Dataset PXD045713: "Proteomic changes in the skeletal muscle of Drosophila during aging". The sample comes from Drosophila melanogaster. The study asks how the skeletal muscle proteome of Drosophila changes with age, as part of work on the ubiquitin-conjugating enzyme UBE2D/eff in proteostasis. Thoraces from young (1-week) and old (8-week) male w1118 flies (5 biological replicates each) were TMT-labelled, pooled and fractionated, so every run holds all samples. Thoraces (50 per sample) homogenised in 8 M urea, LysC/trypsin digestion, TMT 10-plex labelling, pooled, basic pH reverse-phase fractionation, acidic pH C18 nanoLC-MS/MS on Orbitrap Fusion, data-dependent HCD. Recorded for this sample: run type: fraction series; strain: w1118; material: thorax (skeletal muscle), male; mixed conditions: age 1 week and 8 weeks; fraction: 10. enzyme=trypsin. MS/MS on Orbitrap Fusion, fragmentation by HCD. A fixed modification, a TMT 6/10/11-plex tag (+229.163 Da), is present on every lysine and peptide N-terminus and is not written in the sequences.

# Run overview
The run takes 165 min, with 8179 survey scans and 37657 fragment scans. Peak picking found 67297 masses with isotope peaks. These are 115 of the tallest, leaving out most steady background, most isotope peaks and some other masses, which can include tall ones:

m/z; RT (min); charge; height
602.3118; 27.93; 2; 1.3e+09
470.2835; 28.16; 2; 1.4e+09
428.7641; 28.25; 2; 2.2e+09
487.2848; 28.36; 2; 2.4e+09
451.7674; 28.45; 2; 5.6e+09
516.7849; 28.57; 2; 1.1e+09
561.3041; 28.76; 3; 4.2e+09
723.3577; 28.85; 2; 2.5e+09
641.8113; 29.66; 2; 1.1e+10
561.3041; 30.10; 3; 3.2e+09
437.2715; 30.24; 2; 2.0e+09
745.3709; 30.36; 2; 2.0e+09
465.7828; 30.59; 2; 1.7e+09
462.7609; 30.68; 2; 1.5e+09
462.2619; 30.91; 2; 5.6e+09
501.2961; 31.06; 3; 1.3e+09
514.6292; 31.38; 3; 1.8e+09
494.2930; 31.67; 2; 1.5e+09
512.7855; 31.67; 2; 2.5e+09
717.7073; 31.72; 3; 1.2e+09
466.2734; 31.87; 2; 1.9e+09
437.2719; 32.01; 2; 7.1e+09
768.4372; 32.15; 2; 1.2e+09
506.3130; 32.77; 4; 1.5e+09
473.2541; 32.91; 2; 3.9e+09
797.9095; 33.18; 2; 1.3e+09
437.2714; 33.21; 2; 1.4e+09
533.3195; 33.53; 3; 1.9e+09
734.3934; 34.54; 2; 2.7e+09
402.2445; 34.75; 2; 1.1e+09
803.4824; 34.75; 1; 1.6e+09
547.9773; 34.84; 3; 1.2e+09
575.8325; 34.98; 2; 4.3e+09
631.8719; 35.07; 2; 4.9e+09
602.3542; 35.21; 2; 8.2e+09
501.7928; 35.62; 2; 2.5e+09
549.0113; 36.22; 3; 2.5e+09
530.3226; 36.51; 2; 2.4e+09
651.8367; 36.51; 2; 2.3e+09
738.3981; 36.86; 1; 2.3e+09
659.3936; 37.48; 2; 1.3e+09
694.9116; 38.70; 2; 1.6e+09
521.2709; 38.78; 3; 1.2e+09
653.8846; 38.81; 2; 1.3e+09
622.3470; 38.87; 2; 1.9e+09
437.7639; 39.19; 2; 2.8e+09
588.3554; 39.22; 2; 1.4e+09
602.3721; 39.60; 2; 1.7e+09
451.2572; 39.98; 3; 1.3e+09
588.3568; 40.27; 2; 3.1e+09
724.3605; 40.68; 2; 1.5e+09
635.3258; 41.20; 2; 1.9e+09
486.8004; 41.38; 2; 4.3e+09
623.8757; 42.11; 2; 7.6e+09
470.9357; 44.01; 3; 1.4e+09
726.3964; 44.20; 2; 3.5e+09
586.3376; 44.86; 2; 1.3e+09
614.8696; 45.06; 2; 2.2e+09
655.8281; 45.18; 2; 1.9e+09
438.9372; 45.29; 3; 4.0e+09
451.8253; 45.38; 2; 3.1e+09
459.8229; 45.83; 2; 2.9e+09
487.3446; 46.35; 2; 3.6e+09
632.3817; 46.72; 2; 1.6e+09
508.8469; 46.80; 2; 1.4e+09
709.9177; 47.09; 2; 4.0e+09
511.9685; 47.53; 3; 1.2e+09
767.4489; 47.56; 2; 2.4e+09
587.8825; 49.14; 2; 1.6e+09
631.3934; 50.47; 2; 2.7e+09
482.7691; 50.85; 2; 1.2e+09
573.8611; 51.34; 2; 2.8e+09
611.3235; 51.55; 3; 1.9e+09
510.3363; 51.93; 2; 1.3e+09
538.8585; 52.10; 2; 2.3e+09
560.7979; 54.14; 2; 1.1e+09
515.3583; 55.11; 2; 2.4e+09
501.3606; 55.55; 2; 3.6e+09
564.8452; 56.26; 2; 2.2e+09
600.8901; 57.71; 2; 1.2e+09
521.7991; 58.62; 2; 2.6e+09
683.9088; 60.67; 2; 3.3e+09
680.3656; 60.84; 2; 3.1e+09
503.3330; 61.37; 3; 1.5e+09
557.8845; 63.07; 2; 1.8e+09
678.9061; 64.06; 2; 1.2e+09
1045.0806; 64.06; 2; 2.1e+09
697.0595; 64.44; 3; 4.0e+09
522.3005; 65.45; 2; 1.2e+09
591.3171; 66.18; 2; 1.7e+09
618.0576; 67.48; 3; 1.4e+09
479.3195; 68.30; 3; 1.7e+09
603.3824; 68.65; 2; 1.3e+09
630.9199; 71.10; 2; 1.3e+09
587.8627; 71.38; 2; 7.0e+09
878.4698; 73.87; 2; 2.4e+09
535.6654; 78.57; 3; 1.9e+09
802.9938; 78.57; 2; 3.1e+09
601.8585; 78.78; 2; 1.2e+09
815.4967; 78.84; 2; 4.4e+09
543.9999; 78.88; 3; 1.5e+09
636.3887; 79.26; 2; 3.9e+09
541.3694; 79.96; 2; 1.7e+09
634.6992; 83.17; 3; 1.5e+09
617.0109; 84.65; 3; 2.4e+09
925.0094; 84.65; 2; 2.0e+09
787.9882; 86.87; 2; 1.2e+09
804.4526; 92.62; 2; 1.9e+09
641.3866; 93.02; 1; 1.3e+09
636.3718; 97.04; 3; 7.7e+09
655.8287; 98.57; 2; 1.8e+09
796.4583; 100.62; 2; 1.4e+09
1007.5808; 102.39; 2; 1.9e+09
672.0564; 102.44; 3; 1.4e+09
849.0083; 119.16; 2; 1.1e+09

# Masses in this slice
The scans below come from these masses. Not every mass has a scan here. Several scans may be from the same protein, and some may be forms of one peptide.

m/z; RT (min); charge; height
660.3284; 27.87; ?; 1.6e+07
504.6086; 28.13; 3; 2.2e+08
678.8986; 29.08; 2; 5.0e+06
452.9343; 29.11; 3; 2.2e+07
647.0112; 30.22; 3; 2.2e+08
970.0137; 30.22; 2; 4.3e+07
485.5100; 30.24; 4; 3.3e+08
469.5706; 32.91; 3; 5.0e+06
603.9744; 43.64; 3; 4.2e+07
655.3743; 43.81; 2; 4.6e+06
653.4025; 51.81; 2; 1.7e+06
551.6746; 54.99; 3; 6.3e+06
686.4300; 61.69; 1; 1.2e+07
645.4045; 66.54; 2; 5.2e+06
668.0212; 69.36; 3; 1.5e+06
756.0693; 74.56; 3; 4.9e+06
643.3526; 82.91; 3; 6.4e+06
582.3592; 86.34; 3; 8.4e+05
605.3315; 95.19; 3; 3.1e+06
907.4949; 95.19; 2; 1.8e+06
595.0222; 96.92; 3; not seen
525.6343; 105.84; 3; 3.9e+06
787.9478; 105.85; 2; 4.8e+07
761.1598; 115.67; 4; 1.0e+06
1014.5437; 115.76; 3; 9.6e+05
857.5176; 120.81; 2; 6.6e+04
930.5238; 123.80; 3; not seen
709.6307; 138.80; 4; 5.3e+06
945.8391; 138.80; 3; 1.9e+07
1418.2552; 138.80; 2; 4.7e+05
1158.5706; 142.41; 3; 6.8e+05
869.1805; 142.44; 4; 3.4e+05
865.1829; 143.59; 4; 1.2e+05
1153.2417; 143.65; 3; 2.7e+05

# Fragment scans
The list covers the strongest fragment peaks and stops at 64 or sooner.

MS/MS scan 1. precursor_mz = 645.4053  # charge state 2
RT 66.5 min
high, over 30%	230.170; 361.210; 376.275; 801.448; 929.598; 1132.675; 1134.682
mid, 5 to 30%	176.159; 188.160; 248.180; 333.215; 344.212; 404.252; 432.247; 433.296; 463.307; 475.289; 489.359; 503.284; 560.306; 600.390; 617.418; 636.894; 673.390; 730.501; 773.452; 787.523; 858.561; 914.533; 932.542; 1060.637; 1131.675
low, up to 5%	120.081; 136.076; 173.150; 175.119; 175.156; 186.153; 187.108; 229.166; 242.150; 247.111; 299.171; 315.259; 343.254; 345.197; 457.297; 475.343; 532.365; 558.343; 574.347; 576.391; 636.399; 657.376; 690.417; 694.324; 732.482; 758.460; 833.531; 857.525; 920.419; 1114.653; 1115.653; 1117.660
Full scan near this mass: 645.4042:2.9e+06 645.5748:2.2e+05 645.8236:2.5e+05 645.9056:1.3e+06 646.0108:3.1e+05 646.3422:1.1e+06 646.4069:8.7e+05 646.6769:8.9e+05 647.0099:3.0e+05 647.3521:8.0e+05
Peptide: MAAGLQLK
P(correct): 99%
Explained peaks:
m/z 230.17: cleaved tag
m/z 242.15: internal LQ
m/z 299.17: internal GLQ
m/z 333.22: a_1
m/z 361.21: b_1
m/z 376.28: y_1
m/z 404.25: a_2
m/z 432.25: b_2
m/z 475.29: a_3
m/z 489.36: y_2
m/z 503.28: b_3
m/z 560.31: b_4
m/z 600.39: y_3-NH3
m/z 617.42: y_3
m/z 636.40: parent-H2O^2
m/z 636.89: parent-NH3^2
m/z 673.39: b_5
m/z 730.50: y_4
m/z 773.45: a_6
m/z 787.52: y_5
m/z 801.45: b_6
m/z 858.56: y_6
m/z 914.53: b_7
m/z 929.60: y_7

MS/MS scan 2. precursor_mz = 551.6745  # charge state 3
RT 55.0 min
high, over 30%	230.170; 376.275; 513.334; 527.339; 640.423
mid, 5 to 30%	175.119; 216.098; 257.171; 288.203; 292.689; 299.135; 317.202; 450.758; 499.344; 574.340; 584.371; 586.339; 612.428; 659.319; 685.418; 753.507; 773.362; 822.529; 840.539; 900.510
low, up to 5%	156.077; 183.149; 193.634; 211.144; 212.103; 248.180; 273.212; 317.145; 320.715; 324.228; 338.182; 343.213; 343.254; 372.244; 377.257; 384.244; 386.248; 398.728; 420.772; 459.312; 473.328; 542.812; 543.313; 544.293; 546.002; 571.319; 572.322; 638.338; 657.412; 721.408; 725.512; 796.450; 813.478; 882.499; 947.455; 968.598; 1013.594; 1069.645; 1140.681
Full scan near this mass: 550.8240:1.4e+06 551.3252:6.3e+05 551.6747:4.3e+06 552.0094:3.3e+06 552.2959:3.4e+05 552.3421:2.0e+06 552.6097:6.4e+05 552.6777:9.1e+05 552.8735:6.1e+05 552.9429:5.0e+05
Peptide: SPLLISQTAHK
P(correct): 99%
Explained peaks:
m/z 183.15: internal PL-CO
m/z 211.14: internal PL
m/z 216.10: internal SQ
m/z 230.17: cleaved tag
m/z 257.17: y_2^2
m/z 292.69: y_3^2
m/z 299.14: internal SQT-H2O
m/z 317.15: internal SQT
m/z 317.20: b_1
m/z 324.23: internal PLL
m/z 343.21: y_4^2
m/z 376.28: y_1
m/z 398.73: y_5-NH3^2
m/z 450.76: y_6^2
m/z 499.34: a_3
m/z 513.33: y_2
m/z 527.34: b_3
m/z 546.00: parent-NH3^3
m/z 584.37: y_3
m/z 612.43: a_4
m/z 640.42: b_4
m/z 685.42: y_4
m/z 725.51: a_5
m/z 753.51: b_5
m/z 796.45: y_5-NH3
m/z 813.48: y_5
m/z 822.53: b_6-H2O
m/z 840.54: b_6
m/z 882.50: y_6-H2O
m/z 900.51: y_6
m/z 968.60: b_7
m/z 1013.59: y_7
m/z 1069.65: b_8
m/z 1140.68: b_9

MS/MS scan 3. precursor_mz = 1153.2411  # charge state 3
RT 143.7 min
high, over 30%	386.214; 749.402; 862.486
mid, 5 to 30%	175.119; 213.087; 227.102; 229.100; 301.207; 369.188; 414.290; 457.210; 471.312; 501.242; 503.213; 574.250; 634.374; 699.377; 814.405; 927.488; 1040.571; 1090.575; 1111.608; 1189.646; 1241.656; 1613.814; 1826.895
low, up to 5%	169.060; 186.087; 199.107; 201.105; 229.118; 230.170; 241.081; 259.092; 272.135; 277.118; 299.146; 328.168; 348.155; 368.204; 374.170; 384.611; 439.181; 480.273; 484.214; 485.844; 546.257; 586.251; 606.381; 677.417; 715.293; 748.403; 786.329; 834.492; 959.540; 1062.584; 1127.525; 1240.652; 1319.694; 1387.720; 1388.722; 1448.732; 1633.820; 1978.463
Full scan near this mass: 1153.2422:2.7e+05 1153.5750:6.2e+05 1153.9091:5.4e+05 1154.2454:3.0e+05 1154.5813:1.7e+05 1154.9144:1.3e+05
Peptide: ALGYDLPMVEEGQPDPEFEAILDVVDPNR
P(correct): 99%
Explained peaks:
m/z 175.12: y_1
m/z 186.09: internal GQ
m/z 199.11: internal PE-CO
m/z 201.11: internal PM-CO
m/z 213.09: internal PD
m/z 227.10: internal PE
m/z 229.10: internal PM
m/z 229.12: internal DL
m/z 230.17: cleaved tag
m/z 241.08: internal EE-H2O
m/z 259.09: internal EE
m/z 272.14: y_2-NH3
m/z 277.12: internal EF
m/z 301.21: b_1
m/z 328.17: internal PMV
m/z 348.16: internal FEA
m/z 368.20: y_3-H2O
m/z 369.19: y_3-NH3
m/z 374.17: internal PEF
m/z 386.21: y_3
m/z 414.29: b_2
m/z 439.18: internal PDPE
m/z 457.21: internal DLPM
m/z 471.31: b_3
m/z 484.21: y_4-NH3
m/z 501.24: y_4
m/z 503.21: internal PEFE
m/z 574.25: internal PEFEA
m/z 586.25: internal PMVEE
m/z 606.38: a_4
m/z 634.37: b_4
m/z 699.38: y_6
m/z 715.29: internal PDPEFE
m/z 749.40: b_5
m/z 814.41: y_7
m/z 834.49: a_6
m/z 862.49: b_6
m/z 927.49: y_8
m/z 959.54: b_7
m/z 1040.57: y_9
m/z 1062.58: a_8
m/z 1090.58: b_8
m/z 1111.61: y_10
m/z 1189.65: b_9
m/z 1240.65: y_11
m/z 1387.72: y_12
m/z 1388.72: y_12 M+1
m/z 1613.81: y_14
m/z 1826.90: b_15-H2O

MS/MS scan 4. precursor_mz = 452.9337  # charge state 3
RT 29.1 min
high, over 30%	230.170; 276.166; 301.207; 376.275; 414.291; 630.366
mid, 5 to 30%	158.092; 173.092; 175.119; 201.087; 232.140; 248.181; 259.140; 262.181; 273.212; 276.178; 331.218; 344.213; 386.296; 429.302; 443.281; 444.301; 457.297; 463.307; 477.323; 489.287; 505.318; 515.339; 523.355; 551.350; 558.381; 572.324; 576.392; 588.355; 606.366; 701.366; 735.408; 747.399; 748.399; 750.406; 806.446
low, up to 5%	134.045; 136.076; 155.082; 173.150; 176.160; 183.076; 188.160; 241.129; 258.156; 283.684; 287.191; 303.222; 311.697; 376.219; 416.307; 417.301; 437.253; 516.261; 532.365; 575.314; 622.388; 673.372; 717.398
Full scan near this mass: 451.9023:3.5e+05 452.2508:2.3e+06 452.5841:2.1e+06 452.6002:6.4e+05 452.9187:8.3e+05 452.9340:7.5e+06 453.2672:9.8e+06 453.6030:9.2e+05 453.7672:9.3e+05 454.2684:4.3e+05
Peptide: ALHAEETK
P(correct): 99%
Explained peaks:
m/z 230.17: cleaved tag
m/z 273.21: a_1
m/z 276.18: b_3^2
m/z 301.21: b_1
m/z 311.70: b_4^2
m/z 376.22: b_5^2
m/z 376.28: y_1
m/z 386.30: a_2
m/z 414.29: b_2
m/z 477.32: y_2
m/z 523.36: a_3
m/z 551.35: b_3
m/z 588.36: y_3-H2O
m/z 606.37: y_3
m/z 622.39: b_4
m/z 717.40: y_4-H2O
m/z 735.41: y_4
m/z 806.45: y_5

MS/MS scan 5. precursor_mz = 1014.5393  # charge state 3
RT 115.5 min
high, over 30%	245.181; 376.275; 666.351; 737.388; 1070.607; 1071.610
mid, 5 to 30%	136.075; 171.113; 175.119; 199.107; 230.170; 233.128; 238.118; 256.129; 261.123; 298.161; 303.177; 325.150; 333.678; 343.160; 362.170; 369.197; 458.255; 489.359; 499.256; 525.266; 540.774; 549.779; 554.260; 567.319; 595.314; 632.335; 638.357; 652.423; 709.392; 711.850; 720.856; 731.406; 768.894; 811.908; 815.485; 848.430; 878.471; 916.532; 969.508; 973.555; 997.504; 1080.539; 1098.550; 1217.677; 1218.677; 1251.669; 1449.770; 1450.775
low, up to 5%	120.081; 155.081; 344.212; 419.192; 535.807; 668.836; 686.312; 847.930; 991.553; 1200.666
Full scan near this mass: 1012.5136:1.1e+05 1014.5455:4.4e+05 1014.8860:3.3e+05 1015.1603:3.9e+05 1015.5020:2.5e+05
Peptide: NNHAAPYTPTGSISALFPGTYYLK
P(correct): 99%
Explained peaks:
m/z 120.08: imm. F
m/z 136.08: imm. Y
m/z 155.08: internal PG
m/z 171.11: internal TP-CO
m/z 199.11: internal TP
m/z 230.17: cleaved tag
m/z 233.13: internal PY-CO
m/z 238.12: internal PTG-H2O
m/z 245.18: y_2^2
m/z 256.13: internal PTG
m/z 261.12: internal PY
m/z 298.16: b_3^2
m/z 333.68: b_4^2
m/z 343.16: internal PTGS
m/z 344.21: b_1
m/z 362.17: internal PYT
m/z 369.20: b_5^2
m/z 376.28: y_1
m/z 419.19: internal PGTY
m/z 458.26: b_2
m/z 489.36: y_2
m/z 499.26: b_7^2
m/z 535.81: y_7^2
m/z 540.77: b_8-H2O^2
m/z 549.78: b_8^2
m/z 567.32: a_3
m/z 595.31: b_3
m/z 638.36: a_4
m/z 652.42: y_3
m/z 666.35: b_4
m/z 709.39: a_5
m/z 711.85: b_12-H2O^2
m/z 720.86: b_12^2
m/z 737.39: b_5
m/z 811.91: b_14-H2O^2
m/z 815.49: y_4
m/z 916.53: y_5
m/z 969.51: a_7
m/z 973.56: y_6
m/z 997.50: b_7
m/z 1070.61: y_7
m/z 1071.61: y_7 M+1
m/z 1080.54: b_8-H2O
m/z 1098.55: b_8
m/z 1217.68: y_8
m/z 1218.68: y_8 M+1

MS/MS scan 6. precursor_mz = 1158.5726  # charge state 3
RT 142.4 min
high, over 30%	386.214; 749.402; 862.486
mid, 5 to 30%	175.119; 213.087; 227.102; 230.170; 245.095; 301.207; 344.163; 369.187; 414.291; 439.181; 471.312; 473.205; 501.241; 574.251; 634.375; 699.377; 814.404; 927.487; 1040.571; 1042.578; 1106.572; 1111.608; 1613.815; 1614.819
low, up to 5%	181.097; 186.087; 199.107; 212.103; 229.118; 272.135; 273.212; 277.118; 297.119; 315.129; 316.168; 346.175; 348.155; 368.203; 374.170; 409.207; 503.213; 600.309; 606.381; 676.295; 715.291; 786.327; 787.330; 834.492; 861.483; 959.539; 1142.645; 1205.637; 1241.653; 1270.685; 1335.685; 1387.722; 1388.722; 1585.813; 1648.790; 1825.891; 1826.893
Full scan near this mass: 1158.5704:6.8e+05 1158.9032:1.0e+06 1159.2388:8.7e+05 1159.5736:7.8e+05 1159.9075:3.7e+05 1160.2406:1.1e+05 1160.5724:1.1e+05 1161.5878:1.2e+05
Compared with scan 3, the neutral mass is about 15.99 Da heavier. The peaks in common include scan 3's y_4, y_6, y_7, y_8, y_9, y_10, y_12 and y_14. Moved by the same mass: scan 3's b_8 to 1106.57, b_9 to 1205.64.
Peptide: ALGYDLPM[Oxidation]VEEGQPDPEFEAILDVVDPNR
P(correct): 99%
Explained peaks:
m/z 175.12: y_1
m/z 186.09: internal GQ
m/z 199.11: internal PE-CO
m/z 212.10: internal PN
m/z 213.09: internal PD
m/z 227.10: internal PE
m/z 229.12: internal DL
m/z 230.17: cleaved tag
m/z 245.10: internal PM[Oxidation]
m/z 272.14: y_2-NH3
m/z 273.21: a_1
m/z 277.12: internal EF
m/z 297.12: internal EGQ-H2O
m/z 301.21: b_1
m/z 315.13: internal EGQ
m/z 344.16: internal PM[Oxidation]V
m/z 348.16: internal FEA
m/z 368.20: y_3-H2O
m/z 369.19: y_3-NH3
m/z 374.17: internal PEF
m/z 386.21: y_3
m/z 414.29: b_2
m/z 439.18: internal PDPE
m/z 471.31: b_3
m/z 473.21: internal DLPM[Oxidation]
m/z 501.24: y_4
m/z 503.21: internal PEFE
m/z 574.25: internal PEFEA
m/z 600.31: y_5
m/z 606.38: a_4
m/z 634.38: b_4
m/z 699.38: y_6
m/z 715.29: internal PDPEFE
m/z 749.40: b_5
m/z 814.40: y_7
m/z 834.49: a_6
m/z 862.49: b_6
m/z 927.49: y_8
m/z 959.54: b_7
m/z 1040.57: y_9
m/z 1042.58: b_8-CH4SO
m/z 1106.57: b_8
m/z 1111.61: y_10
m/z 1205.64: b_9
m/z 1270.69: b_10-CH4SO
m/z 1387.72: y_12
m/z 1388.72: y_12 M+1
m/z 1613.82: y_14
m/z 1614.82: y_14 M+1
m/z 1825.89: y_16
m/z 1826.89: y_16 M+1

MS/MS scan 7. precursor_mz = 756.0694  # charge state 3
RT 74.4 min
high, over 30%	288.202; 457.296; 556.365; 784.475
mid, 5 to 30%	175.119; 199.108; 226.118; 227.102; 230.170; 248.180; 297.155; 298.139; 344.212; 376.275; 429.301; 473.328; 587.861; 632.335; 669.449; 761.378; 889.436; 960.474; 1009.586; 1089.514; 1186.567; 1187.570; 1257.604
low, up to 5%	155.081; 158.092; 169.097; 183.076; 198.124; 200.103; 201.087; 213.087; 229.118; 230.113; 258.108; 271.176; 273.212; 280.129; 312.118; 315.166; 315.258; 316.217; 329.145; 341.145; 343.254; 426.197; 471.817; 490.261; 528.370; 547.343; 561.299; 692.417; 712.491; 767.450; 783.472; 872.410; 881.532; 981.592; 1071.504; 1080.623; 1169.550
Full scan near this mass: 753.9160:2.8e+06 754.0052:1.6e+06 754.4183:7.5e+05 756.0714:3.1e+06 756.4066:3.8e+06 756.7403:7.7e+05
Peptide: NLVLDPQAPEAQEAASDIR
P(correct): 99%
Explained peaks:
m/z 158.09: y_1-NH3
m/z 169.10: internal AP
m/z 175.12: y_1
m/z 183.08: internal EA-H2O
m/z 198.12: internal PQ-CO
m/z 199.11: internal PE-CO
m/z 200.10: internal QA
m/z 201.09: internal EA
m/z 213.09: internal DP
m/z 226.12: internal PQ
m/z 227.10: internal PE
m/z 229.12: internal LD
m/z 230.11: internal AAS
m/z 230.17: cleaved tag
m/z 258.11: internal QE
m/z 271.18: y_2-NH3
m/z 280.13: internal APE-H2O
m/z 288.20: y_2
m/z 297.16: internal PQA
m/z 298.14: internal APE
m/z 316.22: a_1
m/z 329.15: internal EAQ
m/z 341.15: internal DPQ
m/z 344.21: b_1
m/z 426.20: internal QAPE
m/z 429.30: a_2
m/z 457.30: b_2
m/z 490.26: y_4
m/z 528.37: a_3
m/z 556.37: b_3
m/z 561.30: y_5
m/z 632.34: y_6
m/z 669.45: b_4
m/z 761.38: y_7
m/z 767.45: b_5-NH3
m/z 784.48: b_5
m/z 872.41: y_8-NH3
m/z 881.53: b_6
m/z 889.44: y_8
m/z 960.47: y_9
m/z 981.59: a_7
m/z 1009.59: b_7
m/z 1071.50: y_10-H2O
m/z 1080.62: b_8
m/z 1089.51: y_10
m/z 1169.55: y_11-NH3
m/z 1186.57: y_11
m/z 1187.57: y_11 M+1
m/z 1257.60: y_12

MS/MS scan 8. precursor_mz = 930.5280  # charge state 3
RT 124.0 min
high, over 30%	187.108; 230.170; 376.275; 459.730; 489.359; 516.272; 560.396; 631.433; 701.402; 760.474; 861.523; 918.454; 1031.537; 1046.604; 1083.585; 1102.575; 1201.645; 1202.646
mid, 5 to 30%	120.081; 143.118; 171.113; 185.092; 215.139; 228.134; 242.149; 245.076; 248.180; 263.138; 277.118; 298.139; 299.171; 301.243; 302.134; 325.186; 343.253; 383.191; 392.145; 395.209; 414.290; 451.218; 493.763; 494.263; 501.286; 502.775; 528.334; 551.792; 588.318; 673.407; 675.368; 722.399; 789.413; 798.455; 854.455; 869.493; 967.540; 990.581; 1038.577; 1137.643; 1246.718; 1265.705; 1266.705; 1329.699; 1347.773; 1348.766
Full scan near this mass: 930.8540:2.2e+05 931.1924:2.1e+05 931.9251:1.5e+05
Peptide: LANM[Oxidation]NEIAVQLTSLGQTEAALK
P(correct): 90%
Explained peaks:
m/z 143.12: internal AV-CO
m/z 171.11: internal AV
m/z 215.14: internal LT
m/z 228.13: internal VQ
m/z 230.17: cleaved tag
m/z 242.15: internal QL
m/z 299.17: internal AVQ
m/z 302.13: internal TEA
m/z 343.25: b_1
m/z 376.28: y_1
m/z 414.29: b_2
m/z 489.36: y_2
m/z 528.33: b_3
m/z 560.40: y_3
m/z 631.43: y_4
m/z 675.37: b_4
m/z 760.47: y_5
m/z 789.41: b_5
m/z 854.46: b_6-CH4SO
m/z 861.52: y_6
m/z 918.45: b_6
m/z 967.54: b_7-CH4SO
m/z 1031.54: b_7
m/z 1038.58: b_8-CH4SO
m/z 1046.60: y_8
m/z 1102.58: b_8
m/z 1137.64: b_9-CH4SO
m/z 1201.65: b_9
m/z 1202.65: b_9 M+1
m/z 1246.72: y_10
m/z 1265.71: b_10-CH4SO
m/z 1266.71: b_10-CH4SO M+1
m/z 1329.70: b_10
m/z 1347.77: y_11
m/z 1348.77: y_11 M+1

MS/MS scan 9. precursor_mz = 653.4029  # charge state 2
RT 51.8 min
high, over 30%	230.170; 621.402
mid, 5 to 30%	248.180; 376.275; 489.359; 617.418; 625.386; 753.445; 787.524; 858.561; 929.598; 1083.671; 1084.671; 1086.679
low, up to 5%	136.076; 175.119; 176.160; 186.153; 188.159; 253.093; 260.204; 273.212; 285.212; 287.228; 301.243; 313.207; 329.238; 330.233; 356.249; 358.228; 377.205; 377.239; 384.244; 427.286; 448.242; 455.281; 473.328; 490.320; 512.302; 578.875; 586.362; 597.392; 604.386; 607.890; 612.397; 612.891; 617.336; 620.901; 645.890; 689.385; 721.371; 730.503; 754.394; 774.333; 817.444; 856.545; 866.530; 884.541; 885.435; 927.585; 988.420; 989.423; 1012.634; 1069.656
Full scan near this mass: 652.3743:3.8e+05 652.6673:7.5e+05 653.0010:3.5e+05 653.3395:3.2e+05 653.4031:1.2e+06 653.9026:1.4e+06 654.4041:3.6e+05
Compared with scan 1, the neutral mass is about 16.00 Da heavier. Shared peaks include scan 1's y_1, y_2, y_3, y_4, y_5, y_6 and y_7. Moved by the same mass: that scan's b_1 to 377.21, b_2 to 448.24, b_5 to 689.39, b_6 to 817.44.
Peptide: M[Oxidation]AAGLQLK
P(correct): 99%
Explained peaks:
m/z 230.17: cleaved tag
m/z 376.28: y_1
m/z 377.21: b_1
m/z 384.24: b_2-CH4SO
m/z 448.24: b_2
m/z 455.28: b_3-CH4SO
m/z 489.36: y_2
m/z 512.30: b_4-CH4SO
m/z 617.42: y_3
m/z 621.40: parent-CH4SO^2
m/z 625.39: b_5-CH4SO
m/z 689.39: b_5
m/z 730.50: y_4
m/z 753.45: b_6-CH4SO
m/z 787.52: y_5
m/z 817.44: b_6
m/z 858.56: y_6
m/z 866.53: b_7-CH4SO
m/z 929.60: y_7

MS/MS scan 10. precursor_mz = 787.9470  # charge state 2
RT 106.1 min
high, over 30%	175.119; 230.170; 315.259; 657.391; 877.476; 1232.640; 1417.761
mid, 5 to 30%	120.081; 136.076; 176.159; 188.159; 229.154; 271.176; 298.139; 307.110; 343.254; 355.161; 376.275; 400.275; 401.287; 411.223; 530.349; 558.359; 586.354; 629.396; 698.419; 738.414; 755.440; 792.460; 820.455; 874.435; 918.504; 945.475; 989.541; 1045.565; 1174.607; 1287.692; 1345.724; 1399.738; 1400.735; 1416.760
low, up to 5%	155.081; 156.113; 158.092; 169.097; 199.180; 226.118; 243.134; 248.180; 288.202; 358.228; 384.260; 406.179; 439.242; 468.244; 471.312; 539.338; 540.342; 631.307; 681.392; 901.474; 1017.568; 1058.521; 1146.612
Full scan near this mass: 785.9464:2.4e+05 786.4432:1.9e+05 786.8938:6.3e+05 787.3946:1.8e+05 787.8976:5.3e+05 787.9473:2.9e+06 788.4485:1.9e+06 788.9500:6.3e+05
Peptide: IGWAYGPAELIR
P(correct): 99%
Explained peaks:
m/z 136.08: imm. Y
m/z 155.08: internal GP
m/z 158.09: y_1-NH3
m/z 169.10: internal PA
m/z 175.12: y_1
m/z 226.12: internal GPA
m/z 230.17: cleaved tag
m/z 243.13: internal EL
m/z 271.18: y_2-NH3
m/z 288.20: y_2
m/z 298.14: internal PAE
m/z 315.26: a_1
m/z 343.25: b_1
m/z 355.16: internal GPAE
m/z 384.26: y_3-NH3
m/z 400.28: b_2
m/z 401.29: y_3
m/z 411.22: internal PAEL
m/z 558.36: a_3
m/z 586.35: b_3
m/z 629.40: a_4
m/z 657.39: b_4
m/z 681.39: y_6-NH3
m/z 698.42: y_6
m/z 738.41: y_7-NH3
m/z 755.44: y_7
m/z 792.46: a_5
m/z 820.46: b_5
m/z 877.48: b_6
m/z 901.47: y_8-NH3
m/z 918.50: y_8
m/z 989.54: y_9
m/z 1017.57: a_8
m/z 1045.57: b_8
m/z 1146.61: a_9
m/z 1174.61: b_9
m/z 1232.64: y_11
m/z 1287.69: b_10

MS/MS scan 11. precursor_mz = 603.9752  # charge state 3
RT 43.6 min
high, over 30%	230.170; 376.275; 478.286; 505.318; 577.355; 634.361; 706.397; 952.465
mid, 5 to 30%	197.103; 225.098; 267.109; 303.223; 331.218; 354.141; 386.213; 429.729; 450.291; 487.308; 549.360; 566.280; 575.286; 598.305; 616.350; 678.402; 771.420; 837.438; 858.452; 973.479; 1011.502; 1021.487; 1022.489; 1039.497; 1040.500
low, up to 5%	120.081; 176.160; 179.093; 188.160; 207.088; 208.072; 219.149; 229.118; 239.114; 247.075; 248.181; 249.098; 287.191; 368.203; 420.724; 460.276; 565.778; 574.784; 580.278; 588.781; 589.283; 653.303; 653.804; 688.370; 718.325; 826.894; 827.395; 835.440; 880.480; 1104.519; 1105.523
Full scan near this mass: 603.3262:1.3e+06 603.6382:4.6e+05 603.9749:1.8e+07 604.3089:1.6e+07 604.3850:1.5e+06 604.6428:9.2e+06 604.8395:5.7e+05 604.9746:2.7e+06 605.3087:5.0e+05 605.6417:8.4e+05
Peptide: TFVEMDSHEEK
P(correct): 99%
Explained peaks:
m/z 120.08: imm. F
m/z 197.10: internal SH-CO
m/z 207.09: internal SH-H2O
m/z 225.10: internal SH
m/z 229.12: internal VE
m/z 230.17: cleaved tag
m/z 239.11: internal HE-CO
m/z 247.08: internal MD
m/z 249.10: internal HE-H2O
m/z 267.11: internal HE
m/z 303.22: a_1
m/z 331.22: b_1
m/z 354.14: internal SHE
m/z 376.28: y_1
m/z 386.21: y_4^2
m/z 420.72: y_5-H2O^2
m/z 429.73: y_5^2
m/z 450.29: a_2
m/z 460.28: b_2-H2O
m/z 478.29: b_2
m/z 487.31: y_2-H2O
m/z 505.32: y_2
m/z 549.36: a_3
m/z 577.36: b_3
m/z 588.78: b_8^2
m/z 589.28: b_8^2 M+1
m/z 616.35: y_3-H2O
m/z 634.36: y_3
m/z 653.30: b_9^2
m/z 653.80: b_9^2 M+1
m/z 678.40: a_4
m/z 706.40: b_4
m/z 771.42: y_4
m/z 837.44: b_5
m/z 858.45: y_5
m/z 952.47: b_6
m/z 973.48: y_6
m/z 1011.50: a_7
m/z 1021.49: b_7-H2O
m/z 1022.49: b_7-H2O M+1
m/z 1039.50: b_7
m/z 1040.50: b_7 M+1
m/z 1104.52: y_7
m/z 1105.52: y_7 M+1

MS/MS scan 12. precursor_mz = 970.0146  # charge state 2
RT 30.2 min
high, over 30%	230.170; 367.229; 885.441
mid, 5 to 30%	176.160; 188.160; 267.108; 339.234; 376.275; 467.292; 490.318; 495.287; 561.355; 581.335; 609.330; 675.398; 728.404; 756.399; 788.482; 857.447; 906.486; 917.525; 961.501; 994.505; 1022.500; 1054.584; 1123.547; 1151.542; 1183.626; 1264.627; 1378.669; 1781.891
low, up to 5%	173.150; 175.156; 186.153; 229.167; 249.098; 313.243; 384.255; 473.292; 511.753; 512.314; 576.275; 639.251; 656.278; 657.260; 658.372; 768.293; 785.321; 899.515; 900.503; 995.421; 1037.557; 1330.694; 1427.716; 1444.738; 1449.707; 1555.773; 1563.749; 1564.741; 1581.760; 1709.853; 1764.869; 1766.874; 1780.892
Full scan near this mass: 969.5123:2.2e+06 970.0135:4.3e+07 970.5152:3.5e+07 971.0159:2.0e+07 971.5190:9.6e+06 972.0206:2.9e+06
Peptide: HQNFEHELNANK
P(correct): 99%
Explained peaks:
m/z 230.17: cleaved tag
m/z 249.10: internal EH-H2O
m/z 267.11: internal EH
m/z 339.23: a_1
m/z 367.23: b_1
m/z 376.28: y_1
m/z 467.29: a_2
m/z 473.29: y_2-NH3
m/z 490.32: y_2
m/z 495.29: b_2
m/z 511.75: b_6^2
m/z 561.36: y_3
m/z 576.28: b_7^2
m/z 581.34: a_3
m/z 609.33: b_3
m/z 658.37: y_4-NH3
m/z 675.40: y_4
m/z 728.40: a_4
m/z 756.40: b_4
m/z 788.48: y_5
m/z 857.45: a_5
m/z 885.44: b_5
m/z 899.52: y_6-H2O
m/z 900.50: y_6-NH3
m/z 917.53: y_6
m/z 961.50: parent-NH3^2
m/z 994.51: a_6
m/z 1022.50: b_6
m/z 1037.56: y_7-NH3
m/z 1054.58: y_7
m/z 1123.55: a_7
m/z 1151.54: b_7
m/z 1183.63: y_8
m/z 1264.63: b_8
m/z 1330.69: y_9
m/z 1378.67: b_9
m/z 1427.72: y_10-NH3
m/z 1444.74: y_10
m/z 1449.71: b_10
m/z 1555.77: y_11-NH3
m/z 1563.75: b_11
m/z 1564.74: b_11 M+1

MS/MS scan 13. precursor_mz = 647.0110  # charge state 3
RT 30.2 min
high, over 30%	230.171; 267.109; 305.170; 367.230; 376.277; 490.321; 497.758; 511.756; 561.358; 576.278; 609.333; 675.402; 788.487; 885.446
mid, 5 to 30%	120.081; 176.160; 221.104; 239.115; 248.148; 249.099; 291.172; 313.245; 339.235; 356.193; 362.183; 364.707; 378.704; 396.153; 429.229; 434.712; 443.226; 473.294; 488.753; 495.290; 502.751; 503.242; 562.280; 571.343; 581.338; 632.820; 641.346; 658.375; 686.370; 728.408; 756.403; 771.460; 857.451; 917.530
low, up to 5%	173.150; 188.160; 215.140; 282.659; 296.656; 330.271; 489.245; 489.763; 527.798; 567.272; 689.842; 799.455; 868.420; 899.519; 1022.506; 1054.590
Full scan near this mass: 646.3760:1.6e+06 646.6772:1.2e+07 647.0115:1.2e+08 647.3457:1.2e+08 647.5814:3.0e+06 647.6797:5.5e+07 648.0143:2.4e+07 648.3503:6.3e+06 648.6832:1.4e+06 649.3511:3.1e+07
Same neutral mass as scan 12, at another charge and at about the same time. Shared peaks include that scan's b_7^2, y_1, y_2, y_3, y_4, y_5, y_6 and y_7.
Peptide: HQNFEHELNANK
P(correct): 99%
Explained peaks:
m/z 120.08: imm. F
m/z 230.17: cleaved tag
m/z 239.12: internal EH-CO
m/z 248.15: b_2^2
m/z 249.10: internal EH-H2O
m/z 267.11: internal EH
m/z 296.66: b_3-NH3^2
m/z 305.17: b_3^2
m/z 339.24: a_1
m/z 367.23: b_1
m/z 376.28: y_1
m/z 378.70: b_4^2
m/z 396.15: internal EHE
m/z 434.71: b_5-NH3^2
m/z 443.23: b_5^2
m/z 473.29: y_2-NH3
m/z 490.32: y_2
m/z 495.29: b_2
m/z 502.75: b_6-H2O^2
m/z 503.24: b_6-NH3^2
m/z 511.76: b_6^2
m/z 527.80: y_7^2
m/z 561.36: y_3
m/z 567.27: b_7-H2O^2
m/z 576.28: b_7^2
m/z 581.34: a_3
m/z 609.33: b_3
m/z 632.82: b_8^2
m/z 658.38: y_4-NH3
m/z 675.40: y_4
m/z 689.84: b_9^2
m/z 728.41: a_4
m/z 756.40: b_4
m/z 771.46: y_5-NH3
m/z 788.49: y_5
m/z 857.45: a_5
m/z 868.42: b_5-NH3
m/z 885.45: b_5
m/z 899.52: y_6-H2O
m/z 917.53: y_6
m/z 1022.51: b_6
m/z 1054.59: y_7

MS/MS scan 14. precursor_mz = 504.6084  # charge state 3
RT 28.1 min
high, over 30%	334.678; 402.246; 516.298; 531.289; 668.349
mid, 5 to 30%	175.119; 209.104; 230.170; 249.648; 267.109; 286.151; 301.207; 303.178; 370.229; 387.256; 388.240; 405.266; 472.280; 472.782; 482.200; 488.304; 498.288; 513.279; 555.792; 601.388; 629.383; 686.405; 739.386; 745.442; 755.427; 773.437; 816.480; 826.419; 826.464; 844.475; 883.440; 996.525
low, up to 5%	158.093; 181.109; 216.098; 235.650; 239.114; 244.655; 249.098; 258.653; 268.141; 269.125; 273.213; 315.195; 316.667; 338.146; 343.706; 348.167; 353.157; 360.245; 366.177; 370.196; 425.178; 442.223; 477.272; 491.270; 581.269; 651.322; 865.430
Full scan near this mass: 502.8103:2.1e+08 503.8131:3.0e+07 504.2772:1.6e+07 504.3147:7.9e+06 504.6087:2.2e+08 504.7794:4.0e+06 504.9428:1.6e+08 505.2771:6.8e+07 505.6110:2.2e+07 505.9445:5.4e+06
Peptide: ASQLGSAHEVQR
P(correct): 99%
Explained peaks:
m/z 158.09: y_1-NH3
m/z 175.12: y_1
m/z 181.11: internal AH-CO
m/z 209.10: internal AH
m/z 216.10: internal SQ
m/z 230.17: cleaved tag
m/z 239.11: internal HE-CO
m/z 249.10: internal HE-H2O
m/z 267.11: internal HE
m/z 273.21: a_1
m/z 286.15: y_2-NH3
m/z 301.21: b_1
m/z 303.18: y_2
m/z 334.68: y_5^2
m/z 338.15: internal AHE
m/z 348.17: internal HEV-H2O
m/z 353.16: internal GSAH
m/z 360.25: a_2
m/z 366.18: internal HEV
m/z 370.20: y_6^2
m/z 370.23: b_2-H2O
m/z 388.24: b_2
m/z 402.25: y_3
m/z 425.18: internal SAHE
m/z 442.22: y_8^2
m/z 488.30: a_3
m/z 491.27: b_8^2
m/z 498.29: b_3-H2O
m/z 513.28: y_4-H2O
m/z 516.30: b_3
m/z 531.29: y_4
m/z 555.79: b_9^2
m/z 601.39: a_4
m/z 629.38: b_4
m/z 651.32: y_5-NH3
m/z 668.35: y_5
m/z 686.41: b_5
m/z 739.39: y_6
m/z 745.44: a_6
m/z 755.43: b_6-H2O
m/z 773.44: b_6
m/z 816.48: a_7
m/z 826.42: y_7
m/z 826.46: b_7-H2O
m/z 844.48: b_7
m/z 865.43: y_8-H2O
m/z 883.44: y_8
m/z 996.53: y_9

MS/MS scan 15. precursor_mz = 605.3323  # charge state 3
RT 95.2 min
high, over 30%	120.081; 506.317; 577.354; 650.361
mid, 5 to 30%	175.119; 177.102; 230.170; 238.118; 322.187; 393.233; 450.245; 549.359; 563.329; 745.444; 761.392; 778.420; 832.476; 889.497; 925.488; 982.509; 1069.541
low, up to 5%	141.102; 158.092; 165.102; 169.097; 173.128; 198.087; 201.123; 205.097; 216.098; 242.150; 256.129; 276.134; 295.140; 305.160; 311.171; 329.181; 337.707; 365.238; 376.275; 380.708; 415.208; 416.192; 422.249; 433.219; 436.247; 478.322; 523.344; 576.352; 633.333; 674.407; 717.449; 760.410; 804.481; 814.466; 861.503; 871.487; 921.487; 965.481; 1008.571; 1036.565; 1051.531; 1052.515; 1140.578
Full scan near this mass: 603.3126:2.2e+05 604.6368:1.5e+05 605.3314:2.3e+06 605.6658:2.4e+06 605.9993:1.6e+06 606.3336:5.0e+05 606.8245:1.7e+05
Peptide: YLAPASGFQSLQFR
P(correct): 99%
Explained peaks:
m/z 120.08: imm. F
m/z 141.10: internal AP-CO
m/z 158.09: y_1-NH3
m/z 169.10: internal AP
m/z 173.13: internal SL-CO
m/z 175.12: y_1
m/z 177.10: internal GF-CO
m/z 198.09: internal QS-H2O
m/z 201.12: internal SL
m/z 205.10: internal GF
m/z 216.10: internal QS
m/z 230.17: cleaved tag
m/z 238.12: internal PAS-H2O
m/z 242.15: internal LQ
m/z 256.13: internal PAS
m/z 276.13: internal FQ
m/z 305.16: y_2-NH3
m/z 311.17: internal QSL-H2O
m/z 322.19: y_2
m/z 329.18: internal QSL
m/z 365.24: a_1
m/z 380.71: y_6-H2O^2
m/z 393.23: b_1
m/z 433.22: y_3-NH3
m/z 450.25: y_3
m/z 478.32: a_2
m/z 506.32: b_2
m/z 549.36: a_3
m/z 563.33: y_4
m/z 577.35: b_3
m/z 633.33: y_5-NH3
m/z 650.36: y_5
m/z 674.41: b_4
m/z 717.45: a_5
m/z 745.44: b_5
m/z 760.41: y_6-H2O
m/z 761.39: y_6-NH3
m/z 778.42: y_6
m/z 804.48: a_6
m/z 814.47: b_6-H2O
m/z 832.48: b_6
m/z 861.50: a_7
m/z 871.49: b_7-H2O
m/z 889.50: b_7
m/z 925.49: y_7
m/z 965.48: y_8-NH3
m/z 982.51: y_8
m/z 1008.57: a_8
m/z 1036.57: b_8
m/z 1051.53: y_9-H2O
m/z 1052.52: y_9-NH3
m/z 1069.54: y_9
m/z 1140.58: y_10

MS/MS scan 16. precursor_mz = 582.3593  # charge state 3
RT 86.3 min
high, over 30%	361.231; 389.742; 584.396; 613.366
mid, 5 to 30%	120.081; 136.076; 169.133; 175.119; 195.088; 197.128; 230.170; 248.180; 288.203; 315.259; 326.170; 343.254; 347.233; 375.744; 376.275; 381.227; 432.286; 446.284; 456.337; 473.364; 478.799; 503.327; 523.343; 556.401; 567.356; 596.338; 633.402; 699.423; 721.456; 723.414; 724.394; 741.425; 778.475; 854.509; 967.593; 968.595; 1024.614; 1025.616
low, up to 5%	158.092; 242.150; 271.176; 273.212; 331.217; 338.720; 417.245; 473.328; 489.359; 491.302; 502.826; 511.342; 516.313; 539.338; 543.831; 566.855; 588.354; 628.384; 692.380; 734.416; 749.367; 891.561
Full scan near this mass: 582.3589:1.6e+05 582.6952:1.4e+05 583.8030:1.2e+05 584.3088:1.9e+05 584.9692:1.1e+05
Peptide: ILQHGLLQPVELR
P(correct): 99%
Explained peaks:
m/z 158.09: y_1-NH3
m/z 169.13: internal PV-CO
m/z 175.12: y_1
m/z 195.09: internal HG
m/z 197.13: internal PV
m/z 230.17: cleaved tag
m/z 242.15: internal LQ
m/z 271.18: y_2-NH3
m/z 288.20: y_2
m/z 315.26: a_1
m/z 326.17: internal PVE
m/z 343.25: b_1
m/z 361.23: b_4^2
m/z 381.23: b_5-NH3^2
m/z 389.74: b_5^2
m/z 417.25: y_3
m/z 446.28: b_6^2
m/z 456.34: b_2
m/z 502.83: b_7^2
m/z 516.31: y_4
m/z 556.40: a_3
m/z 566.86: b_8^2
m/z 584.40: b_3
m/z 596.34: y_5-NH3
m/z 613.37: y_5
m/z 721.46: b_4
m/z 723.41: y_6-H2O
m/z 724.39: y_6-NH3
m/z 741.43: y_6
m/z 778.48: b_5
m/z 854.51: y_7
m/z 891.56: b_6
m/z 967.59: y_8
m/z 1024.61: y_9
m/z 1025.62: y_9 M+1

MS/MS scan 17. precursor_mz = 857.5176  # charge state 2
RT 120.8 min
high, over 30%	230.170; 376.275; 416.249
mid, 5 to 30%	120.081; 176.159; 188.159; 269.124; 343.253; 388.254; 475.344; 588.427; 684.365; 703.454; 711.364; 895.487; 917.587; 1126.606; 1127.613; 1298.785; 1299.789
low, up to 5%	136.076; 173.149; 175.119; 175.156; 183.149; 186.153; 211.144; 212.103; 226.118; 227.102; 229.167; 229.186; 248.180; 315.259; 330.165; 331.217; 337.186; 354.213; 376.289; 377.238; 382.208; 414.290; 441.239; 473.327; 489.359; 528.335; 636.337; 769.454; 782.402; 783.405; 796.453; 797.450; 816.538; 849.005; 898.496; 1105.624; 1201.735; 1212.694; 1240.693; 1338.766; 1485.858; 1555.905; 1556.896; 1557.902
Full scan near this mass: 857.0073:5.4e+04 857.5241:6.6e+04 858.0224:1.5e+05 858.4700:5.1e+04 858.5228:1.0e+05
Peptide: WPNGITLDLVK
P(correct): 99%
Explained peaks:
m/z 212.10: internal PN
m/z 230.17: cleaved tag
m/z 269.12: internal PNG
m/z 330.17: internal TLD
m/z 376.28: y_1
m/z 382.21: internal PNGI
m/z 388.25: a_1
m/z 416.25: b_1
m/z 475.34: y_2
m/z 588.43: y_3
m/z 684.37: b_4
m/z 703.45: y_4
m/z 769.45: a_5
m/z 797.45: b_5
m/z 816.54: y_5
m/z 849.01: parent-NH3^2
m/z 898.50: b_6
m/z 917.59: y_6
m/z 1126.61: b_8
m/z 1127.61: b_8 M+1
m/z 1201.74: y_9
m/z 1298.79: y_10
m/z 1299.79: y_10 M+1
m/z 1338.77: b_10

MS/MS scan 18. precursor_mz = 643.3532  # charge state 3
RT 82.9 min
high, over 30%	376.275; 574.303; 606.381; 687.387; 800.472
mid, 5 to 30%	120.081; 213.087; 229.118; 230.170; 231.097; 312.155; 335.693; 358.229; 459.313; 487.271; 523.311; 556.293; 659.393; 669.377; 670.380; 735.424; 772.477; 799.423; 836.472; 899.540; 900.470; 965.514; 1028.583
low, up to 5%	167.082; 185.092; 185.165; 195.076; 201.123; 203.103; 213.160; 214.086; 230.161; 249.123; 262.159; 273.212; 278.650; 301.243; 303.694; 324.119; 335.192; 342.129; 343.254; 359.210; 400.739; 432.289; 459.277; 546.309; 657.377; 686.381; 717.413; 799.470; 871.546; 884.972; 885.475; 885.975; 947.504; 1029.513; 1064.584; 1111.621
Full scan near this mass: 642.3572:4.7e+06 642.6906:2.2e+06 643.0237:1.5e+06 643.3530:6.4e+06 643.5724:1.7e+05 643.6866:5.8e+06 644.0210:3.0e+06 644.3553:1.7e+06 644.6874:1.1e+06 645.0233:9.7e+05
Peptide: QESLIVETEFM[Oxidation]K
P(correct): 99%
Explained peaks:
m/z 120.08: imm. F
m/z 185.17: internal IV-CO
m/z 201.12: internal SL
m/z 203.10: internal ET-CO
m/z 213.09: internal ET-H2O
m/z 213.16: internal IV
m/z 229.12: internal VE
m/z 230.16: y_2-CH4SO^2
m/z 230.17: cleaved tag
m/z 231.10: internal ET
m/z 262.16: y_2^2
m/z 303.69: y_3-CH4SO^2
m/z 335.69: y_3^2
m/z 358.23: b_1
m/z 376.28: y_1
m/z 459.28: a_2
m/z 459.31: y_2-CH4SO
m/z 487.27: b_2
m/z 523.31: y_2
m/z 546.31: a_3
m/z 556.29: b_3-H2O
m/z 574.30: b_3
m/z 606.38: y_3-CH4SO
m/z 659.39: a_4
m/z 669.38: b_4-H2O
m/z 670.38: y_3
m/z 687.39: b_4
m/z 735.42: y_4-CH4SO
m/z 772.48: a_5
m/z 799.42: y_4
m/z 800.47: b_5
m/z 836.47: y_5-CH4SO
m/z 871.55: a_6
m/z 899.54: b_6
m/z 900.47: y_5
m/z 965.51: y_6-CH4SO
m/z 1028.58: b_7
m/z 1029.51: y_6
m/z 1064.58: y_7-CH4SO
m/z 1111.62: b_8-H2O

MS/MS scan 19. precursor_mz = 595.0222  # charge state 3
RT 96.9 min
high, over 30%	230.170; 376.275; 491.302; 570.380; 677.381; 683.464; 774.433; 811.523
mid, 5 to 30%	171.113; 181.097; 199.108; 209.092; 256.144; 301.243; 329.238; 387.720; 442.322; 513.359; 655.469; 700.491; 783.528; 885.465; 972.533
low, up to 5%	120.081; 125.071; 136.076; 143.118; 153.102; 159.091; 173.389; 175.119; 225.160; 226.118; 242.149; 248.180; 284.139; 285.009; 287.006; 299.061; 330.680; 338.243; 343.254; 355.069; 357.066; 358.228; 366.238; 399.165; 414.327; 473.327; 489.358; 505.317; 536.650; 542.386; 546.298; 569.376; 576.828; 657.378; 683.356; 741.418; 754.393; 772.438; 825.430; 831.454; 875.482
Peptide: VLAGIQPTPWDK
P(correct): 99%
Explained peaks:
m/z 143.12: internal GI-CO
m/z 159.09: imm. W
m/z 171.11: internal GI
m/z 181.10: internal PT-H2O
m/z 199.11: internal PT
m/z 226.12: internal QP
m/z 230.17: cleaved tag
m/z 242.15: internal IQ
m/z 256.14: internal PW-CO
m/z 284.14: internal PW
m/z 301.24: a_1
m/z 329.24: b_1
m/z 330.68: y_3-NH3^2
m/z 376.28: y_1
m/z 387.72: y_4^2
m/z 399.17: internal PWD
m/z 414.33: a_2
m/z 442.32: b_2
m/z 491.30: y_2
m/z 513.36: b_3
m/z 542.39: a_4
m/z 570.38: b_4
m/z 655.47: a_5
m/z 677.38: y_3
m/z 683.46: b_5
m/z 774.43: y_4
m/z 783.53: a_6
m/z 811.52: b_6
m/z 875.48: y_5
m/z 972.53: y_6

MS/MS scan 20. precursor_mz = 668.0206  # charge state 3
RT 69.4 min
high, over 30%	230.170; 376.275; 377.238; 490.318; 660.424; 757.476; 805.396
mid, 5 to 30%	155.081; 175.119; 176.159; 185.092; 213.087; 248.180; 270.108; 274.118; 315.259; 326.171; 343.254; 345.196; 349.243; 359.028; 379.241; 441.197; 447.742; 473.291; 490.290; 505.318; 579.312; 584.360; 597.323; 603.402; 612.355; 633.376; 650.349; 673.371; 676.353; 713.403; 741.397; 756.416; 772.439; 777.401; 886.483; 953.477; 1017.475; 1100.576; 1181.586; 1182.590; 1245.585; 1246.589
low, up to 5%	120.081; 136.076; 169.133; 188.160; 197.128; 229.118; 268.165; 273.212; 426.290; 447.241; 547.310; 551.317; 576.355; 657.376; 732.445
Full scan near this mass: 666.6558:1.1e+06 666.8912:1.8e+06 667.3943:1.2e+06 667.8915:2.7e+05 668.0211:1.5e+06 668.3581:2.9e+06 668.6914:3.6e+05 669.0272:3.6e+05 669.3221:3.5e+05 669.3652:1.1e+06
Peptide: LM[Oxidation]GEEPDLDPGINK
P(correct): 99%
Explained peaks:
m/z 230.17: cleaved tag
m/z 268.17: internal PGI
m/z 270.11: internal DPG
m/z 315.26: a_1
m/z 326.17: internal PDL
m/z 343.25: b_1
m/z 376.28: y_1
m/z 379.24: y_5^2
m/z 426.29: b_2-CH4SO
m/z 441.20: internal PDLD
m/z 473.29: y_2-NH3
m/z 490.29: b_2
m/z 490.32: y_2
m/z 547.31: b_3
m/z 603.40: y_3
m/z 612.36: b_4-CH4SO
m/z 660.42: y_4
m/z 676.35: b_4
m/z 741.40: b_5-CH4SO
m/z 757.48: y_5
m/z 777.40: a_5
m/z 805.40: b_5
m/z 953.48: b_7-CH4SO
m/z 1017.48: b_7
m/z 1181.59: b_9-CH4SO
m/z 1182.59: b_9-CH4SO M+1
m/z 1245.59: b_9
m/z 1246.59: b_9 M+1

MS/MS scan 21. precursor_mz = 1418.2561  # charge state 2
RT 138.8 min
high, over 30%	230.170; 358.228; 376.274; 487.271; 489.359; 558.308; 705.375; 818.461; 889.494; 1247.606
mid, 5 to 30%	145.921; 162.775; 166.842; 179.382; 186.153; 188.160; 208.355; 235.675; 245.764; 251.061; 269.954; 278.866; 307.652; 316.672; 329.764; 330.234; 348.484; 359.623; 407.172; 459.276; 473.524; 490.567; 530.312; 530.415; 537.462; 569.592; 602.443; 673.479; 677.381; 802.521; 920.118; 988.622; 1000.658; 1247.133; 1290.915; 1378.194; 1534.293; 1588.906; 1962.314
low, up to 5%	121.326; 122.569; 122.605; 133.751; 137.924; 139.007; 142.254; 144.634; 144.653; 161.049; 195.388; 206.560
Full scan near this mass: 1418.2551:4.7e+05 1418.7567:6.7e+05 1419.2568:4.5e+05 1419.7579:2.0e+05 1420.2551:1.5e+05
Peptide: QEAFLANEDLGDSLDSVEALIK
P(correct): 99%
Explained peaks:
m/z 230.17: cleaved tag
m/z 330.23: a_1
m/z 358.23: b_1
m/z 376.27: y_1
m/z 459.28: a_2
m/z 487.27: b_2
m/z 489.36: y_2
m/z 530.31: a_3
m/z 558.31: b_3
m/z 602.44: y_3
m/z 673.48: y_4
m/z 677.38: a_4
m/z 705.38: b_4
m/z 802.52: y_5
m/z 818.46: b_5
m/z 889.49: b_6
m/z 988.62: y_7
m/z 1247.61: b_9
m/z 1588.91: y_13

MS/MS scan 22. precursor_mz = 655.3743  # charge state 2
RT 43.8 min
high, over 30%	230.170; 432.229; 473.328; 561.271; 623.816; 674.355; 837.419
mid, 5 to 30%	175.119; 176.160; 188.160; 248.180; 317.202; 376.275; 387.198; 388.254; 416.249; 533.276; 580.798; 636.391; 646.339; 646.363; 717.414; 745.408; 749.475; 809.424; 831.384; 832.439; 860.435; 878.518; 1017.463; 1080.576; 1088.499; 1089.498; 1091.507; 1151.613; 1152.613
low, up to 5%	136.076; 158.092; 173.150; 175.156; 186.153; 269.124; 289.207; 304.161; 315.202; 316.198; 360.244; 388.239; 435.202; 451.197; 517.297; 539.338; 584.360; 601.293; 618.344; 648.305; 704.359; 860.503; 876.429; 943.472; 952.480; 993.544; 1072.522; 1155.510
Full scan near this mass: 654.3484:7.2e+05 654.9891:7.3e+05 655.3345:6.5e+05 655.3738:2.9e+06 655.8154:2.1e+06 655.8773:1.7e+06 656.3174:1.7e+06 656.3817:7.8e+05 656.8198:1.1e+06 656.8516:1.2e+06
Peptide: SDELYPK
P(correct): 99%
Explained peaks:
m/z 136.08: imm. Y
m/z 230.17: cleaved tag
m/z 289.21: a_1
m/z 317.20: b_1
m/z 376.28: y_1
m/z 432.23: b_2
m/z 473.33: y_2
m/z 533.28: a_3
m/z 561.27: b_3
m/z 636.39: y_3
m/z 646.36: parent-H2O^2
m/z 674.36: b_4
m/z 749.48: y_4
m/z 809.42: a_5
m/z 837.42: b_5
m/z 860.50: y_5-H2O
m/z 878.52: y_5
m/z 993.54: y_6
Apparently also in the isolation window: WTEVDM[Oxidation]ER [z=2] - y_1 175.12, y_2 304.16, y_3 451.20, b_2 517.30, b_3 646.34, b_4 745.41, b_5 860.44

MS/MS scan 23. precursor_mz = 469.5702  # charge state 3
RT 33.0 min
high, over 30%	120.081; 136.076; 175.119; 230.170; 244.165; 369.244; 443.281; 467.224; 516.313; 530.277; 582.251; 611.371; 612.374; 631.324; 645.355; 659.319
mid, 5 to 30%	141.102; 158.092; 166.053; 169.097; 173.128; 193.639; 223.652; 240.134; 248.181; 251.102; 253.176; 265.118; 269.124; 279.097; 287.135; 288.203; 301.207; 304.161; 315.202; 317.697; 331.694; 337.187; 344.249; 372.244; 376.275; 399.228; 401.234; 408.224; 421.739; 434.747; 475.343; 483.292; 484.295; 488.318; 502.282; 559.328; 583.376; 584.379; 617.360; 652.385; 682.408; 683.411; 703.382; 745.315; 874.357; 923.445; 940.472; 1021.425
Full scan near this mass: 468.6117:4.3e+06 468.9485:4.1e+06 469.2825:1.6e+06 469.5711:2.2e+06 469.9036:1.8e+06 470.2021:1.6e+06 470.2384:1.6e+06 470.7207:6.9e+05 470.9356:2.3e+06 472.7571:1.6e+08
Peptide: RFEYDYER
P(correct): 99%
Explained peaks:
m/z 120.08: imm. F
m/z 136.08: imm. Y
m/z 158.09: y_1-NH3
m/z 175.12: y_1
m/z 193.64: b_1^2
m/z 230.17: cleaved tag
m/z 287.14: y_2-NH3
m/z 304.16: y_2
m/z 331.69: b_3^2
m/z 467.22: y_3
m/z 516.31: b_2-NH3
m/z 582.25: y_4
m/z 645.36: b_3-NH3
m/z 745.32: y_5
m/z 874.36: y_6
m/z 923.45: b_5-NH3
m/z 940.47: b_5
m/z 1021.43: y_7

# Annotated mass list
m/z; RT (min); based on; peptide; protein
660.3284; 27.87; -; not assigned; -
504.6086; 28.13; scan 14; ASQLGSAHEVQR; alpha-Spec
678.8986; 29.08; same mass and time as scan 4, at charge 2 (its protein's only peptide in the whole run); ALHAEETK; Endoplasmic reticulum lectin 1 (Q9VKC7) (rests on one peptide)
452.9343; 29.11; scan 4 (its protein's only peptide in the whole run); ALHAEETK; Endoplasmic reticulum lectin 1 (Q9VKC7) (rests on one peptide)
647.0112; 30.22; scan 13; HQNFEHELNANK; alpha-Spec
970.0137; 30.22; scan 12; HQNFEHELNANK; alpha-Spec
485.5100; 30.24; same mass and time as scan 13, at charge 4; HQNFEHELNANK; alpha-Spec
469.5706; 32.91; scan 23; RFEYDYER; faf
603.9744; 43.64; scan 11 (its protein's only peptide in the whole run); TFVEMDSHEEK; deltaCOP (rests on one peptide)
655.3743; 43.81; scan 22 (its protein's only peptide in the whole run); SDELYPK; GstE10 (rests on one peptide)
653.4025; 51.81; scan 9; M[Oxidation]AAGLQLK; Fs(2)Ket
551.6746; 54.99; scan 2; SPLLISQTAHK; Pi4KIIIalpha
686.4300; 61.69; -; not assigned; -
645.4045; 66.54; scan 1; MAAGLQLK; Fs(2)Ket
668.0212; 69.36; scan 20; LM[Oxidation]GEEPDLDPGINK; faf
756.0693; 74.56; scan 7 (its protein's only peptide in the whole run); NLVLDPQAPEAQEAASDIR; clt (rests on one peptide)
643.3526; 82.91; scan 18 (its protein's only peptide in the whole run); QESLIVETEFM[Oxidation]K; Aldh-III (rests on one peptide)
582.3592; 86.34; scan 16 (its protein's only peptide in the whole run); ILQHGLLQPVELR; Rubicon (rests on one peptide)
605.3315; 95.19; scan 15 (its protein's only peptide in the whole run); YLAPASGFQSLQFR; v (rests on one peptide)
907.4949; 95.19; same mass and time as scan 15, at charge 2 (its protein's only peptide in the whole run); YLAPASGFQSLQFR; v (rests on one peptide)
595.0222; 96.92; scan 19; VLAGIQPTPWDK; Pi4KIIIalpha
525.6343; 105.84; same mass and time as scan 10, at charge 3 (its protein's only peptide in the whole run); IGWAYGPAELIR; Kyat (rests on one peptide)
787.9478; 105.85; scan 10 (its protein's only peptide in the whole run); IGWAYGPAELIR; Kyat (rests on one peptide)
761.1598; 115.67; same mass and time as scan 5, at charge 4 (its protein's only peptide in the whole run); NNHAAPYTPTGSISALFPGTYYLK; Hmgs (rests on one peptide)
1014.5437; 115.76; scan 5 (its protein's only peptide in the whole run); NNHAAPYTPTGSISALFPGTYYLK; Hmgs (rests on one peptide)
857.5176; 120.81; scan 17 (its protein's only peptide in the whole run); WPNGITLDLVK; LpR1 (rests on one peptide)
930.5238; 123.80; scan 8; LANM[Oxidation]NEIAVQLTSLGQTEAALK; alpha-Spec
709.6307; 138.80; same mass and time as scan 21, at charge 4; QEAFLANEDLGDSLDSVEALIK; alpha-Spec
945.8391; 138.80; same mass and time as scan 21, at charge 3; QEAFLANEDLGDSLDSVEALIK; alpha-Spec
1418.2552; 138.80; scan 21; QEAFLANEDLGDSLDSVEALIK; alpha-Spec
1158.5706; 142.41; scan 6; ALGYDLPM[Oxidation]VEEGQPDPEFEAILDVVDPNR; alpha-Spec
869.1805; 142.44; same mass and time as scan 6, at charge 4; ALGYDLPM[Oxidation]VEEGQPDPEFEAILDVVDPNR; alpha-Spec
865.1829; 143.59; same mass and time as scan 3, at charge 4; ALGYDLPMVEEGQPDPEFEAILDVVDPNR; alpha-Spec
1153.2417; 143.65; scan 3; ALGYDLPMVEEGQPDPEFEAILDVVDPNR; alpha-Spec

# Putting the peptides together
- Scans 2 and 19: 2 peptides of Phosphatidylinositol 4-kinase alpha (Pi4KIIIalpha, Q9U1K8). These scans cover residues 21-32 and 876-886 of its 2160 residues.
- Scans 3, 6, 8, 12, 13, 14 and 21: 5 peptides of Spectrin alpha chain (alpha-Spec, P13395). These scans cover residues 489-510, 617-628, 1130-1151, 1174-1185 and 2296-2324 of its 2415 residues.
- Scans 20 and 23: 2 peptides of Probable ubiquitin carboxyl-terminal hydrolase FAF (faf, P55824). These scans cover residues 780-793 and 1914-1921 of its 2778 residues.